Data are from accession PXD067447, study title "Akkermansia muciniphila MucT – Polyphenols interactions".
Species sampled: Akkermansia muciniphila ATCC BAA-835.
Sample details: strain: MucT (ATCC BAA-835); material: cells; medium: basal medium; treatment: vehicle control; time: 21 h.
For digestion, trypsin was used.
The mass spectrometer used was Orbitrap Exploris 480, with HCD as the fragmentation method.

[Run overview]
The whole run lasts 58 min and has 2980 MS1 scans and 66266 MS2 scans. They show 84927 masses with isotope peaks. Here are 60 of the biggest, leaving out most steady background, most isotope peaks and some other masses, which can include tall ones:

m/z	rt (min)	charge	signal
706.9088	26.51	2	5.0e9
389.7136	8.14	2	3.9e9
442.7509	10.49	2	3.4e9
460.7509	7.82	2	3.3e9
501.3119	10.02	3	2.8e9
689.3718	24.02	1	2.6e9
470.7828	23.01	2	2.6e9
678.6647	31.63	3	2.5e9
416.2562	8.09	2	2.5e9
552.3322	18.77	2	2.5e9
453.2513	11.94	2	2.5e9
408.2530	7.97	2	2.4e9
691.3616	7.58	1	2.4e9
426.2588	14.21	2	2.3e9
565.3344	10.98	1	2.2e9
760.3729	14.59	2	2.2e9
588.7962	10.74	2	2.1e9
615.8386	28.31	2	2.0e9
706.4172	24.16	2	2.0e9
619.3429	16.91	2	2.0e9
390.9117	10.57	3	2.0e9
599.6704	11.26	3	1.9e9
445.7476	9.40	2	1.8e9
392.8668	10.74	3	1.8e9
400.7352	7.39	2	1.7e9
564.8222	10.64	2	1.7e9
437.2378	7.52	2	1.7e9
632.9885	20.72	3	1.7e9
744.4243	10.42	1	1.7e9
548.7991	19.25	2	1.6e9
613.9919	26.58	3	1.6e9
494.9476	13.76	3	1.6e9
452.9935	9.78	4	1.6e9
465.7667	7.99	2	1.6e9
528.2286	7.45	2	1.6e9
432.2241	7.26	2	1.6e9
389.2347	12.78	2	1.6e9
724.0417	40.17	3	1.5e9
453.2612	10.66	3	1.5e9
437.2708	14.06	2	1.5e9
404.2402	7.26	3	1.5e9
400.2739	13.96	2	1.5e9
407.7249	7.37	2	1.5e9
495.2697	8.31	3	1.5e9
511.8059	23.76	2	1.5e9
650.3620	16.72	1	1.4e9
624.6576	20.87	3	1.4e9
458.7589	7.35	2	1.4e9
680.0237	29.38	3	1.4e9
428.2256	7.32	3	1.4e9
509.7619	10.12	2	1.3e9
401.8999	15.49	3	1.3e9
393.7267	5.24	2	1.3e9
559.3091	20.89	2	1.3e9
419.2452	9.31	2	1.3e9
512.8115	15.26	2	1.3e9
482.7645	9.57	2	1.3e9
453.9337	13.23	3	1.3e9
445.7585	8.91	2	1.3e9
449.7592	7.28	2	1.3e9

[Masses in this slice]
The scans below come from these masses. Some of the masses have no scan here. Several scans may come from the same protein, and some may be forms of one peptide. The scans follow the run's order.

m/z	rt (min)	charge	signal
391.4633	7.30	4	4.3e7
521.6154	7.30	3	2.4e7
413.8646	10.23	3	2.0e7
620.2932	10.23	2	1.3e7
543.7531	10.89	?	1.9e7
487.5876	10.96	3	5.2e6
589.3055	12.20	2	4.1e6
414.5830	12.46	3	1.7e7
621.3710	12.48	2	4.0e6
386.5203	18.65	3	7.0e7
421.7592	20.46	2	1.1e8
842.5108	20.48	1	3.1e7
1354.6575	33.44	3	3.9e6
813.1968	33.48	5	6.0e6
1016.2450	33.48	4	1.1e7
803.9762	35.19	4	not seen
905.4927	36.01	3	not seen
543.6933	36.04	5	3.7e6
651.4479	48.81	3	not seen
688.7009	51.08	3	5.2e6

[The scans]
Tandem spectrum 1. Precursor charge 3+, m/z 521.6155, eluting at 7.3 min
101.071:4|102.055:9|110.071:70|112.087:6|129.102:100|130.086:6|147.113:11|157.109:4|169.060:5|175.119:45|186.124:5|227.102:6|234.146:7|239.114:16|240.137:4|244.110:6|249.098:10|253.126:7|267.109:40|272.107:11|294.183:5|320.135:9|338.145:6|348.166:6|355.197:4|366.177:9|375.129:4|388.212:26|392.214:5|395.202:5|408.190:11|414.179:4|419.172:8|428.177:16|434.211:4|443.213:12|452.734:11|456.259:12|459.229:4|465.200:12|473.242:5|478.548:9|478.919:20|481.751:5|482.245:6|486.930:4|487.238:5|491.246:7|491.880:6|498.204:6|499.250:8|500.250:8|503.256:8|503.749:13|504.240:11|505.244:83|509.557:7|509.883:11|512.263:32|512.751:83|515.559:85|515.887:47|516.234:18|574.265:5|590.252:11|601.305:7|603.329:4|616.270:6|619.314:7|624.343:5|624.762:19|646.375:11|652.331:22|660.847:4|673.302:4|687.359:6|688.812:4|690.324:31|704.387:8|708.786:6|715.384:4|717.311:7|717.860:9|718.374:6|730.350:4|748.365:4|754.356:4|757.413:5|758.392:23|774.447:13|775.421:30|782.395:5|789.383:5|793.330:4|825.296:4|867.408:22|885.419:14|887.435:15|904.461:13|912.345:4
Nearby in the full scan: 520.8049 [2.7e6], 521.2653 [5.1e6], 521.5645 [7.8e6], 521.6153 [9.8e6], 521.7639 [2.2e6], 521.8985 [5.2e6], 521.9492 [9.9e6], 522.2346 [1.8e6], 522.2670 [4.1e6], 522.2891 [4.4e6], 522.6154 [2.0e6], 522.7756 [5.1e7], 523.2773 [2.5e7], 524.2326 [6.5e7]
Proposed peptide: NFRPHHQETIRK
Reliability: highly likely
Could also be: none in contention
Peak identities: 129.102: y1-H2O, 110.071: Imm-H, 652.331: b5, 774.447: y6, 456.259: y7^2+, 147.113: y1, 102.055: Imm-E, 130.086: y1-NH3, 112.087: Imm-R-NH3, 244.110: b2-H2O, 574.265: b9^2+, 757.413: y6-NH3, 395.202: b6^2+, 789.383: b6, 101.071: Imm-Q, 459.229: b7^2+

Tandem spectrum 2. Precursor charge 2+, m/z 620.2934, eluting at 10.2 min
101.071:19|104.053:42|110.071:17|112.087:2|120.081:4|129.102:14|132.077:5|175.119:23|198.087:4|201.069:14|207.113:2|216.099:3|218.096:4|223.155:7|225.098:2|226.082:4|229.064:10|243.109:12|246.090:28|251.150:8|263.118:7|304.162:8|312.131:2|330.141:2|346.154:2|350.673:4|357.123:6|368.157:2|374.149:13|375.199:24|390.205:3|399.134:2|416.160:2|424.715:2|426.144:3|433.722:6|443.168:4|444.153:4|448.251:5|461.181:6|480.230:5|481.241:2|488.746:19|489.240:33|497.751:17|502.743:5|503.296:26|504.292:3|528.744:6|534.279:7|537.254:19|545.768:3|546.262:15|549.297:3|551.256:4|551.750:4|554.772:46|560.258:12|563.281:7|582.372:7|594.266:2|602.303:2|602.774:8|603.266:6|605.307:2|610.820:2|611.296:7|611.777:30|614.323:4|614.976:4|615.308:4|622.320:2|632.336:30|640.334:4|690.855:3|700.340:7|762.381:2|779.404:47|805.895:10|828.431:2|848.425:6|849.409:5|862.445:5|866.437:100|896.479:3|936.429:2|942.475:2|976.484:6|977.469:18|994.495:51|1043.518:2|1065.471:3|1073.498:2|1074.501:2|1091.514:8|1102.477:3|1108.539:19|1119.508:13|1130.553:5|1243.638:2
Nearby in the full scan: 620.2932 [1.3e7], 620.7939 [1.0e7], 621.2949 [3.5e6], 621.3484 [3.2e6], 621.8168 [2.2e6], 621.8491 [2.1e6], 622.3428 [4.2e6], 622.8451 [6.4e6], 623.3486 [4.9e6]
Proposed peptide: MNQSFEKAER
Reliability: almost certain
Could also be: none in contention
Peak identities: 866.437: y7, 994.495: y8, 779.404: y6, 554.772: y9^2+, 104.053: Imm-M, 489.240: y8-NH3^2+, 632.336: y5, 611.777: precursor-NH3^2+, 246.090: b2, 503.296: y4, 375.199: y3, 175.119: y1, 101.071: Imm-Q, 488.746: y8-H2O^2+, 1108.539: y9, 977.469: y8-NH3, 497.751: y8^2+, 546.262: y9-NH3^2+, 374.149: b3, 243.109: internal NQ, 229.064: b2-NH3, 1091.514: y9-NH3, 304.162: y2, 433.722: y7^2+, 976.484: y8-H2O, 461.181: b4, 848.425: y7-H2O, 357.123: b3-NH3, 849.409: y7-NH3, 615.308: y5-NH3, 444.153: b4-NH3, 120.081: Imm-F, 443.168: b4-H2O, 614.323: y5-H2O, 218.096: a2, 198.087: internal QS-H2O, 545.768: y9-H2O^2+, 1065.471: b9, 216.099: internal QS, 390.205: y6^2+, 346.154: a3, 330.141: internal NQS, 936.429: b8, 424.715: y7-H2O^2+, 112.087: Imm-R-NH3, 312.131: internal NQS-H2O, 762.381: y6-NH3

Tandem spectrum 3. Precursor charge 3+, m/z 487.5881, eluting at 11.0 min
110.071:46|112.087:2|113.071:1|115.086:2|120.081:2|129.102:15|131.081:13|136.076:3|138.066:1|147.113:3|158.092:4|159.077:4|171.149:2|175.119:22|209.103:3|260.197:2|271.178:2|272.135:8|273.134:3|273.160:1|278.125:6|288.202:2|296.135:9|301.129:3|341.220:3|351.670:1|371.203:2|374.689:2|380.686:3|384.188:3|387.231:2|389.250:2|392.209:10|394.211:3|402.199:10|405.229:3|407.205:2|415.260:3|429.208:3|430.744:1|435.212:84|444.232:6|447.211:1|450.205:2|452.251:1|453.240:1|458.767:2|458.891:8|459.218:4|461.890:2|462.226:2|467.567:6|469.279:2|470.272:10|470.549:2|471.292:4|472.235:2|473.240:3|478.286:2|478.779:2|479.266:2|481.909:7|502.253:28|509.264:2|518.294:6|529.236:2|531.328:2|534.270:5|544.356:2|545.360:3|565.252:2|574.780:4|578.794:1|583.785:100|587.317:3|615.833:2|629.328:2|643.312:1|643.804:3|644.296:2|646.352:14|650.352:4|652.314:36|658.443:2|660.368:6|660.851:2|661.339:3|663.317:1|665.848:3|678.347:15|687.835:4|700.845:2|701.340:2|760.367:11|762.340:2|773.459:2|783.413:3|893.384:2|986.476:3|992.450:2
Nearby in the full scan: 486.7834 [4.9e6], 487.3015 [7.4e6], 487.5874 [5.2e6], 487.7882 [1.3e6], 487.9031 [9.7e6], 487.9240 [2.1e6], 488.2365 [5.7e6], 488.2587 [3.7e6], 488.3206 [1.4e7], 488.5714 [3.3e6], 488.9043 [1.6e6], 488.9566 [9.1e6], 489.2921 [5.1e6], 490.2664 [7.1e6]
Proposed peptide: [Delta:H(2)C(2)]-NFRPHHQETIR
Reliability: highly likely
Could also be: none in contention
Peak identities: 110.071: Imm-H, 175.119: y1, 678.347: b5, 646.352: y5, 392.209: y6^2+, 481.909: precursor-NH3^3+, 444.232: b3, 518.294: y4, 650.352: a5, 158.092: y1-NH3, 783.413: y6, 587.317: y9^2+, 389.250: y3, 629.328: y5-NH3, 112.087: Imm-R-NH3, 472.235: b7^2+, 120.081: Imm-F, 288.202: y2, 509.264: y8^2+, 271.178: y2-NH3, 660.851: y10^2+, 113.071: a1, 578.794: y9-NH3^2+

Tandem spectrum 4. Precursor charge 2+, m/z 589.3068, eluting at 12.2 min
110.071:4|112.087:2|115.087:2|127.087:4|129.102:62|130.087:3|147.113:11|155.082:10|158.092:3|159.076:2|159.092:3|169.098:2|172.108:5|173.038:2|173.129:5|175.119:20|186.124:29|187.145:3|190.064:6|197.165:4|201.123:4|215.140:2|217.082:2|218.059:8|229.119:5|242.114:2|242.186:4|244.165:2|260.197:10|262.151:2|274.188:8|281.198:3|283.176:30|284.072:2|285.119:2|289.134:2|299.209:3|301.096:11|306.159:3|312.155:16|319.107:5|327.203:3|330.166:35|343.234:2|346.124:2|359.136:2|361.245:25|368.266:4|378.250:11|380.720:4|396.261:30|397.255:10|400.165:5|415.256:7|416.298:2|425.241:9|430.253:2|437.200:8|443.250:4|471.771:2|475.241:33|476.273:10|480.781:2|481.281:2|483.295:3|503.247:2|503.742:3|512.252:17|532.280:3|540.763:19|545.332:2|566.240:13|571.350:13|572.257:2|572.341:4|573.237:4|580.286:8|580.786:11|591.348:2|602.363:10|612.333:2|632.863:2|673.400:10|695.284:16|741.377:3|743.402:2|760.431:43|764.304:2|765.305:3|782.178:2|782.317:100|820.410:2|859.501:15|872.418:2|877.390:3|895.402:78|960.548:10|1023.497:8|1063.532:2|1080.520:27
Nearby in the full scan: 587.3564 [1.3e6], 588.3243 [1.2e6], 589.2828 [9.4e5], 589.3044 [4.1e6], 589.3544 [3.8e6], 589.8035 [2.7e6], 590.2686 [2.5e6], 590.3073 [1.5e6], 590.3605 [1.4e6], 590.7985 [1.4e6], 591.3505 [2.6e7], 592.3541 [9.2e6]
Proposed peptide: NCTVSAGELKR
Reliability: almost certain
Could also be: none in contention
Peak identities: 760.431: y7, 175.119: y1, 859.501: y8, 580.786: precursor-NH3^2+, 301.096: b3-H2O, 602.363: y5, 673.400: y6, 960.548: y9, 218.059: b2, 190.064: a2, 400.165: b4-H2O, 319.107: b3, 380.720: y7^2+, 532.280: y10^2+, 158.092: y1-NH3, 481.281: y9^2+ M+1, 480.781: y9^2+, 416.298: y3, 430.253: y8^2+, 743.402: y7-NH3, 112.087: Imm-R-NH3, 471.771: y9-H2O^2+

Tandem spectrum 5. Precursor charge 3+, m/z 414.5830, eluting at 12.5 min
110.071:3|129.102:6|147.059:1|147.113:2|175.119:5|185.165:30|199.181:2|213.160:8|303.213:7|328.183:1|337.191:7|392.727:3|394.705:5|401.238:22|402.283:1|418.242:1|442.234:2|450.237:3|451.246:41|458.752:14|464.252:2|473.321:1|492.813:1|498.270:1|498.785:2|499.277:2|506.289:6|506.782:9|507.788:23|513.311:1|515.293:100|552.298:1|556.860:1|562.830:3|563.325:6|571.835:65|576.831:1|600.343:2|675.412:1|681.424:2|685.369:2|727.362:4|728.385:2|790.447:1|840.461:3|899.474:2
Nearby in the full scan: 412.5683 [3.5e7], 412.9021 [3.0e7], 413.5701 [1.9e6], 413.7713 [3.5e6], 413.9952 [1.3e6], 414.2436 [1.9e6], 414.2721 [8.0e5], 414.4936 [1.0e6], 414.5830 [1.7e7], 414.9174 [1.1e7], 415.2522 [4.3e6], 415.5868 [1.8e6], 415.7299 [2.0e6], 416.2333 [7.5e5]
Proposed peptide: VLLDVQRDRK
Reliability: almost certain
Could also be: none in contention
Peak identities: 515.293: y8^2+, 571.835: y9^2+, 185.165: a2, 401.238: y6^2+, 458.752: y7^2+, 506.782: y8-NH3^2+, 213.160: b2, 303.213: y2, 129.102: y1-H2O, 563.325: y9-NH3^2+, 506.289: y8-H2O^2+, 450.237: y7-NH3^2+, 392.727: y6-NH3^2+, 562.830: y9-H2O^2+, 899.474: y7-NH3, 685.369: y5-NH3, 147.113: y1, 418.242: y3

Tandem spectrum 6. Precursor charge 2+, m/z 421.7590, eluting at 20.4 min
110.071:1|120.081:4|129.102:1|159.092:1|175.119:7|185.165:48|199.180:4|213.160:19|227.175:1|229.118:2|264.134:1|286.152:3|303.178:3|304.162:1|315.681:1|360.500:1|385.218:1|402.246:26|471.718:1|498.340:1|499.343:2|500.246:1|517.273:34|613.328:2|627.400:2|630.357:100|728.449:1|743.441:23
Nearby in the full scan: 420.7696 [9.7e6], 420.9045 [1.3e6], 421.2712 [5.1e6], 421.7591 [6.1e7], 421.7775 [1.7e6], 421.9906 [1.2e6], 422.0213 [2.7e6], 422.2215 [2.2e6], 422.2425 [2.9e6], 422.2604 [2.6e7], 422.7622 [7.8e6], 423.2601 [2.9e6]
Proposed peptide: VLLDVQR
Reliability: almost certain
Could also be: none in contention
Peak identities: 630.357: y5, 185.165: a2, 517.273: y4, 402.246: y3, 743.441: y6, 213.160: b2, 175.119: y1, 199.180: internal LL-CO, 286.152: y2-NH3, 303.178: y2, 613.328: y5-NH3, 229.118: internal LD, 500.246: y4-NH3, 227.175: internal LL, 315.681: y5^2+, 385.218: y3-NH3

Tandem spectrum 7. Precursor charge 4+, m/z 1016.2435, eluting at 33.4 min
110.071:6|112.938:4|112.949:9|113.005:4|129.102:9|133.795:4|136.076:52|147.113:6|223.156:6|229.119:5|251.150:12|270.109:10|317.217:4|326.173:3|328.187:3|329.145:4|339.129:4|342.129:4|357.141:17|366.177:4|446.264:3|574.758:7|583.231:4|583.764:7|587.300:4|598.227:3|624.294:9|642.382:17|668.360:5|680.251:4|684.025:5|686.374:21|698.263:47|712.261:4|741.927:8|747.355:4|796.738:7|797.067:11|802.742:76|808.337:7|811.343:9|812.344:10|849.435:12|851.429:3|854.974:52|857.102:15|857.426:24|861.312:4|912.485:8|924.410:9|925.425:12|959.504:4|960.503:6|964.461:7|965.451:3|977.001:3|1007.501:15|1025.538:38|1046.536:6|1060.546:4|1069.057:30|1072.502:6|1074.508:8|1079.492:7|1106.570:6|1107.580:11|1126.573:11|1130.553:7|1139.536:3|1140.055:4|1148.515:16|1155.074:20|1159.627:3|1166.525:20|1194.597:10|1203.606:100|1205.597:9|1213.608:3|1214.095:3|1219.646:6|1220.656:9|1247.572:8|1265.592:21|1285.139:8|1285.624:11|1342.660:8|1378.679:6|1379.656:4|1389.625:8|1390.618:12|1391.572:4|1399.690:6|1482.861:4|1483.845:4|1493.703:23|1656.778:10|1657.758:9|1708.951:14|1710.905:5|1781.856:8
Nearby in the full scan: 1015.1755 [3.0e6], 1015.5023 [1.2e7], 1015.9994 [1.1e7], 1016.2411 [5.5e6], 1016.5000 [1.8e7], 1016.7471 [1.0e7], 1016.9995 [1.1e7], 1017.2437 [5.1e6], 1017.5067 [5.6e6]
Proposed peptide: KLDETVYDDSVLDYPGDSPEDPEPLLIHRESYNLK
Reliability: almost certain
Could also be: none in contention
Peak identities: 1203.606: y21^2+, 802.742: y21^3+, 854.974: y14^2+, 136.076: Imm-Y, 1025.538: y17^2+, 1069.057: y18^2+, 1493.703: b13, 686.374: b6, 1265.592: b11, 1155.074: y20^2+, 1166.525: b10, 357.141: internal PGDS, 1148.515: b10-H2O, 857.102: y22^3+, 1708.951: y14, 849.435: b7, 1126.573: y19^2+, 1656.778: b14, 1194.597: y21-H2O^2+, 270.109: internal PGD, 129.102: y1-H2O, 624.294: b11-H2O^2+, 1285.139: y22^2+, 1247.572: b11-H2O, 1342.660: y23^2+, 741.927: y12^2+, 912.485: y15^2+, 583.764: b10^2+, 1079.492: b9, 964.461: b8, 574.758: b10-H2O^2+, 1378.679: b12, 110.071: Imm-H, 1046.536: y8, 147.113: y1, 229.119: internal LD, 684.025: y17^3+, 668.360: b6-H2O, 747.355: b13^2+, 1482.861: y12, 587.300: b5, 1060.546: y18-NH3^2+, 342.129: internal PED, 1159.627: y9, 977.001: y16^2+, 328.187: internal VLD
Further peaks fit a co-eluting peptide: HLDCENVIFTTDPVEAVK, charge 2, m/z 1015.50; its peaks: 251.150: b2, 317.217: y3, 366.177: b3, 446.264: y4, 598.227: b5, 642.382: y6, 811.343: b7, 959.504: y9, 1106.570: y10

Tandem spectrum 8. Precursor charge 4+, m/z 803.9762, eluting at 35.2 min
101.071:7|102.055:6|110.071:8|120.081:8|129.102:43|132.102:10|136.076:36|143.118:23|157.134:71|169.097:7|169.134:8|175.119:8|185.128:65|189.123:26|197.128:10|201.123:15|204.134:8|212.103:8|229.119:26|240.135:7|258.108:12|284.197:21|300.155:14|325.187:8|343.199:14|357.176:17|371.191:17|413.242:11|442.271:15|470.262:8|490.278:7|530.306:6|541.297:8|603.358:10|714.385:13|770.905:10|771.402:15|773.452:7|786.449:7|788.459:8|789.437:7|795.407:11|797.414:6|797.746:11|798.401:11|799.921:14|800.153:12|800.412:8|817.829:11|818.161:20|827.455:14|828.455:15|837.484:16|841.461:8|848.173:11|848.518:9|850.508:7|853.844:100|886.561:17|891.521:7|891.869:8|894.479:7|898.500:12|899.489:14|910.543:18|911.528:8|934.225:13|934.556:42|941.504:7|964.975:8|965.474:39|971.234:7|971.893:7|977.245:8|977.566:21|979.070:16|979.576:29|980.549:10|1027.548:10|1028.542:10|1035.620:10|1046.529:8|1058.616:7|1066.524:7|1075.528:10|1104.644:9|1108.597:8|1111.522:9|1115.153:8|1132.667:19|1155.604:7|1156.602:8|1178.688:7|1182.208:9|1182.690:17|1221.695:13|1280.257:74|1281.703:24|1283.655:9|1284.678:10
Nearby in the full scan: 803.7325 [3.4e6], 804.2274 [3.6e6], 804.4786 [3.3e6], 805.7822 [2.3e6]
Proposed peptide: AIVEAGIPVVGHIGLLPQKVLEEGGYKIKGK
Reliability: almost certain
Could also be: none in contention
Peak identities: 853.844: y24^3+, 1280.257: y24^2+, 157.134: a2, 185.128: b2, 129.102: y1-H2O, 934.556: y27^3+ M+1, 136.076: Imm-Y, 979.576: y9, 284.197: b3, 1132.667: y21^2+, 910.543: y26^3+, 371.191: internal EAGI, 357.176: internal VEAG, 979.070: y18^2+, 837.484: y15^2+, 300.155: internal VEA, 934.225: y27^3+, 1221.695: y11, 258.108: internal EAG, 413.242: b4, 603.358: internal PVVGHI, 1035.620: y19^2+, 1182.208: b23^2+, 110.071: Imm-H, 788.459: b23^3+, 541.297: b6, 1108.597: y10, 977.245: y28^3+, 204.134: y2, 490.278: y9^2+, 850.508: b9, 101.071: Imm-Q, 891.521: y25^3+, 102.055: Imm-E
Further peaks fit a co-eluting peptide: RVTLEDLAEQQKEIGCDYGAGI, charge 3, m/z 803.40; its peaks: 132.102: y1, 189.123: y2, 898.500: b8, 1027.548: b9, 1155.604: b10, 1283.655: b11

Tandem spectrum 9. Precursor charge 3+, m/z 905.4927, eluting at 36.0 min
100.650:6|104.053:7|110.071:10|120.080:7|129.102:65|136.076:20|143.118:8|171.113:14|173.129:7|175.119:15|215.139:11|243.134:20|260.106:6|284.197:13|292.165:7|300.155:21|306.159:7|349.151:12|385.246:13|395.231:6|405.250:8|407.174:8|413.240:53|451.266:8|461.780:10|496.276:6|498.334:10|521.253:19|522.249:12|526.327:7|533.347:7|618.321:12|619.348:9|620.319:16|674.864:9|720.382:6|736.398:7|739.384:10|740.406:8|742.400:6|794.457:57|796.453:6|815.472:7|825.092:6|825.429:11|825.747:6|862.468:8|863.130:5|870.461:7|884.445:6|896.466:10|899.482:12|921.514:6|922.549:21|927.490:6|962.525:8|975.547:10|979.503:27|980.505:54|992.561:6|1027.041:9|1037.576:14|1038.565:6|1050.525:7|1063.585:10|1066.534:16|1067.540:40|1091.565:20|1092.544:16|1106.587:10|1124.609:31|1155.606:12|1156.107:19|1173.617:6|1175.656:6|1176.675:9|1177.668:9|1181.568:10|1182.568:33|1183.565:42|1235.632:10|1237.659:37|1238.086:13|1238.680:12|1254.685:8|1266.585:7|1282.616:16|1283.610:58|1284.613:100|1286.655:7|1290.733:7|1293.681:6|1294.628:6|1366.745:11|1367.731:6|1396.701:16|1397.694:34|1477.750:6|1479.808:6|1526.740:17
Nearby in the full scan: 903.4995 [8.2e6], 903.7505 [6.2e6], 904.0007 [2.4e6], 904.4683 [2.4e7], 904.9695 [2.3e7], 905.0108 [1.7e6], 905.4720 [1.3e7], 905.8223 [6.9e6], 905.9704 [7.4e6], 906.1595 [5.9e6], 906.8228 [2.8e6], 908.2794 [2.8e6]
Proposed peptide: KLYKEEAIMELELSDKPFVLYR
Reliability: almost certain
Could also be: none in contention
Peak identities: 794.457: y6, 1124.609: y9, 922.549: y7, 1091.565: y18^2+, 136.076: Imm-Y, 1156.107: y19^2+ M+1, 175.119: y1, 1037.576: y8, 899.482: precursor-H2O^3+, 618.321: b10^2+, 1155.606: y19^2+, 1366.745: y11, 825.429: y20^3+ M+1, 461.780: y7^2+, 975.547: b8, 739.384: b12^2+, 1106.587: b9, 1235.632: b10, 619.348: y10^2+, 1027.041: y17^2+, 674.864: b11^2+, 405.250: b3, 962.525: y16^2+, 862.468: b7, 451.266: y3, 740.406: y12^2+, 533.347: b4, 104.053: Imm-M, 870.461: y14^2+, 120.080: Imm-F, 825.092: y20^3+, 1479.808: y12, 1477.750: b12, 1293.681: y21^2+
Further peaks fit a co-eluting peptide: IGIEITDSPYVVTNMR, charge 2, m/z 904.47; its peaks: 171.113: b2, 284.197: b3, 306.159: y2, 413.240: b4, 521.253: y4, 526.327: b5, 620.319: y5, 742.400: b7, 979.503: y8, 1066.534: y9, 1181.568: y10, 1282.616: y11

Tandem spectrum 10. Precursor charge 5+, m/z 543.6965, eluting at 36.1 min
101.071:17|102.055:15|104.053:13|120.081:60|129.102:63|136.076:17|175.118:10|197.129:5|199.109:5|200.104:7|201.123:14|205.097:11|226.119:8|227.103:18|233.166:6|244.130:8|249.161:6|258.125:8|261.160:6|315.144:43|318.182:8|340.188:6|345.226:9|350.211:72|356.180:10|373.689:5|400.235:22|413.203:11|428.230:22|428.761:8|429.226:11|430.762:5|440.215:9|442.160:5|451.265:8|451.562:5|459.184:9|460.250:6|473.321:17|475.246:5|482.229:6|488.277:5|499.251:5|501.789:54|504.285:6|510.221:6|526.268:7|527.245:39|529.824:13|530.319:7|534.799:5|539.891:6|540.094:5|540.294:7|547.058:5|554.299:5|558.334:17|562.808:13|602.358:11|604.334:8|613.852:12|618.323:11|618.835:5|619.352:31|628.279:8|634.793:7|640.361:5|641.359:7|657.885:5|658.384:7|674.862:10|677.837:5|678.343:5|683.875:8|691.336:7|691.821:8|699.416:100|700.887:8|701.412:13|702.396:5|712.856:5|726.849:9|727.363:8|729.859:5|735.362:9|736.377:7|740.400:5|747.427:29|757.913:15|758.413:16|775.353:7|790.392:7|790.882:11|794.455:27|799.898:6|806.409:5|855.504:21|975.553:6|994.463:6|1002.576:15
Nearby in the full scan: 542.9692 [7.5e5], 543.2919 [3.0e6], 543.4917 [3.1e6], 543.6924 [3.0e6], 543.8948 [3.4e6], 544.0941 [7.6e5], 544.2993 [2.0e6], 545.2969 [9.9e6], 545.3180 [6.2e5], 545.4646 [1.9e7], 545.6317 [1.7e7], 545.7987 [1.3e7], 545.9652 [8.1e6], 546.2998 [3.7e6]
Same neutral mass as scan 9, in a different charge state and at about the same time. Recurring here: scan 9's b8, b10^2+, b11^2+, y1, y3, y6, y10^2+ and y12^2+.
Proposed peptide: KLYKEEAIMELELSDKPFVLYR
Reliability: highly likely
Could also be: none in contention
Peak identities: 120.081: Imm-F, 619.352: y10^2+, 794.455: y6, 136.076: Imm-Y, 102.055: Imm-E, 104.053: Imm-M, 562.808: y9^2+, 618.323: b10^2+, 175.118: y1, 674.862: b11^2+, 683.875: y11^2+, 451.265: y3, 540.294: precursor-NH3^5+, 975.553: b8, 540.094: precursor-H2O^5+, 488.277: b8^2+, 554.299: y9-NH3^2+, 740.400: y12^2+
Further peaks fit a co-eluting peptide: QAKEMGFSDKYLAQIFGVPEKAVR, charge 5, m/z 543.29; its peaks: 200.104: b2, 345.226: y3, 473.321: y4, 602.358: y5, 699.416: y6, 855.504: y8, 1002.576: y9

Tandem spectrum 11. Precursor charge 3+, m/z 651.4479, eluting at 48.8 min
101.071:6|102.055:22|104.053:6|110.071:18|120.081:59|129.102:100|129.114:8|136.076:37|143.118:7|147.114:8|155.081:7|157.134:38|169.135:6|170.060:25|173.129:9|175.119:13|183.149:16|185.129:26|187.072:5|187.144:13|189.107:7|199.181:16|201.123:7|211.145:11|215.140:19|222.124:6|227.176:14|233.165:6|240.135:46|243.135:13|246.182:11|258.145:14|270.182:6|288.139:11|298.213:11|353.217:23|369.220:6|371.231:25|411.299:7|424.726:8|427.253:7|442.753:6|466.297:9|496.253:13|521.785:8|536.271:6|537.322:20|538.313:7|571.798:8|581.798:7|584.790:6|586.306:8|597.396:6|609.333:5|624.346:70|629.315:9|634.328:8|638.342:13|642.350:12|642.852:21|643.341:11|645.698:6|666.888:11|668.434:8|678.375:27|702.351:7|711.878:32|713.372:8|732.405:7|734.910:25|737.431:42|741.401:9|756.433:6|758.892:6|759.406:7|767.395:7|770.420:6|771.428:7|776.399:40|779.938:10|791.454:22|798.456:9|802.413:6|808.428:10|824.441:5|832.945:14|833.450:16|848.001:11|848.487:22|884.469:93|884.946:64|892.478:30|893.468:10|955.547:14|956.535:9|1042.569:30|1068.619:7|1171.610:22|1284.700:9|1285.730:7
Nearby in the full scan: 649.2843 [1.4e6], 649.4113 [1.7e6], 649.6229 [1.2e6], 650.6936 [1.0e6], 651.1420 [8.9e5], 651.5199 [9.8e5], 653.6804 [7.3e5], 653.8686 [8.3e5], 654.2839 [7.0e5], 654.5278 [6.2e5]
Proposed peptide: not identified
Some peaks fit a peptide that may have been co-isolated: EKILLALESAFLSAYRK, charge 3, m/z 651.38; its peaks: 147.114: y1, 258.145: b2, 371.231: b3, 597.396: b5, 624.346: y5, 668.434: b6, 737.431: y6, 1042.569: y9, 1171.610: y10, 1284.700: y11

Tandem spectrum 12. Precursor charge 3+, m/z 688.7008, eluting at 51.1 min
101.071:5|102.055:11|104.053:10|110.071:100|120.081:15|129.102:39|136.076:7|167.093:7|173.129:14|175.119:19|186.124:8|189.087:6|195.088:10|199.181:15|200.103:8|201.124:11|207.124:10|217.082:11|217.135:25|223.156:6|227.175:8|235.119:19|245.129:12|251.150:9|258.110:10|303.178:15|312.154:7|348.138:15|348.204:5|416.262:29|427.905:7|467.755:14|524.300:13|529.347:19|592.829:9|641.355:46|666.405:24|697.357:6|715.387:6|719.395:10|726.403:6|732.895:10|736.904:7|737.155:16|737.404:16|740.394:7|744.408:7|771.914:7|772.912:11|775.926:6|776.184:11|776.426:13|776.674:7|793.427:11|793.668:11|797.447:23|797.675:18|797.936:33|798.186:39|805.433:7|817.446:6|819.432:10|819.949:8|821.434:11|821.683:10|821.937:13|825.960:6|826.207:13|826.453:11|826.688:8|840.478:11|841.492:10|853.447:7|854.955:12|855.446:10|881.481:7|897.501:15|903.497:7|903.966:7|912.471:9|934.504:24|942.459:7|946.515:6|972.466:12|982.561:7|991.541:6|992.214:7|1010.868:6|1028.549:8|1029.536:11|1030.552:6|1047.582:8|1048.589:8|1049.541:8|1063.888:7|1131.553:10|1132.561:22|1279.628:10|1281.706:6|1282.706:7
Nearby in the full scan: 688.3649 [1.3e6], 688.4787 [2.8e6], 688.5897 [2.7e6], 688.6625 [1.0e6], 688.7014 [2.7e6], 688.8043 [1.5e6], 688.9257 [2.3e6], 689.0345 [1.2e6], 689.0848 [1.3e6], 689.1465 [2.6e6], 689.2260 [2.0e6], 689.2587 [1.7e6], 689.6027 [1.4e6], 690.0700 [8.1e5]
Proposed peptide: none found

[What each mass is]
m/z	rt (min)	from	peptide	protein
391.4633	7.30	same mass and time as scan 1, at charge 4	NFRPHHQETIRK	Ribosome hibernation promoting factor (B2UQU2)
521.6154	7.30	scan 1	NFRPHHQETIRK	Ribosome hibernation promoting factor (B2UQU2)
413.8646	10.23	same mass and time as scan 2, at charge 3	MNQSFEKAER	panB
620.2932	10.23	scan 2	MNQSFEKAER	panB
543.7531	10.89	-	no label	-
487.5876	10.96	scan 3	[Delta:H(2)C(2)]-NFRPHHQETIR	Ribosome hibernation promoting factor (B2UQU2)
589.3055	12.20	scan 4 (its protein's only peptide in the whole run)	NCTVSAGELKR	DUF2589 domain-containing protein (B2UQV2) (rests on one peptide)
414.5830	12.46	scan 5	VLLDVQRDRK	Ribosome hibernation promoting factor (B2UQU2)
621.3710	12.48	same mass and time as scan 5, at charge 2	VLLDVQRDRK	Ribosome hibernation promoting factor (B2UQU2)
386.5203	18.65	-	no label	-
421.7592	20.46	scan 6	VLLDVQR	Ribosome hibernation promoting factor (B2UQU2)
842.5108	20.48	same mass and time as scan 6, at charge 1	VLLDVQR	Ribosome hibernation promoting factor (B2UQU2)
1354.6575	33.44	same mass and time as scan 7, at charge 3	KLDETVYDDSVLDYPGDSPEDPEPLLIHRESYNLK	Ribosome hibernation promoting factor (B2UQU2)
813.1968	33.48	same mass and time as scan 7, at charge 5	KLDETVYDDSVLDYPGDSPEDPEPLLIHRESYNLK	Ribosome hibernation promoting factor (B2UQU2)
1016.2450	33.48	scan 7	KLDETVYDDSVLDYPGDSPEDPEPLLIHRESYNLK	Ribosome hibernation promoting factor (B2UQU2)
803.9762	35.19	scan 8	AIVEAGIPVVGHIGLLPQKVLEEGGYKIKGK	panB
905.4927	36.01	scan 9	KLYKEEAIMELELSDKPFVLYR	Ribosome hibernation promoting factor (B2UQU2)
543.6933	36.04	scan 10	KLYKEEAIMELELSDKPFVLYR	Ribosome hibernation promoting factor (B2UQU2)
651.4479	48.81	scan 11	no label	-
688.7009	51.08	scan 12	no label	-

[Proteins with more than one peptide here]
- Scans 1, 3, 5, 6, 7, 9 and 10: 6 peptides of Ribosome hibernation promoting factor (Amuc_0999, B2UQU2). These scans cover residues 46-55 and 103-170 of its 197 residues.
- Scans 2 and 8: 2 peptides of 3-methyl-2-oxobutanoate hydroxymethyltransferase (panB, B2UME9). These scans cover residues 1-10 and 126-156 of its 262 residues.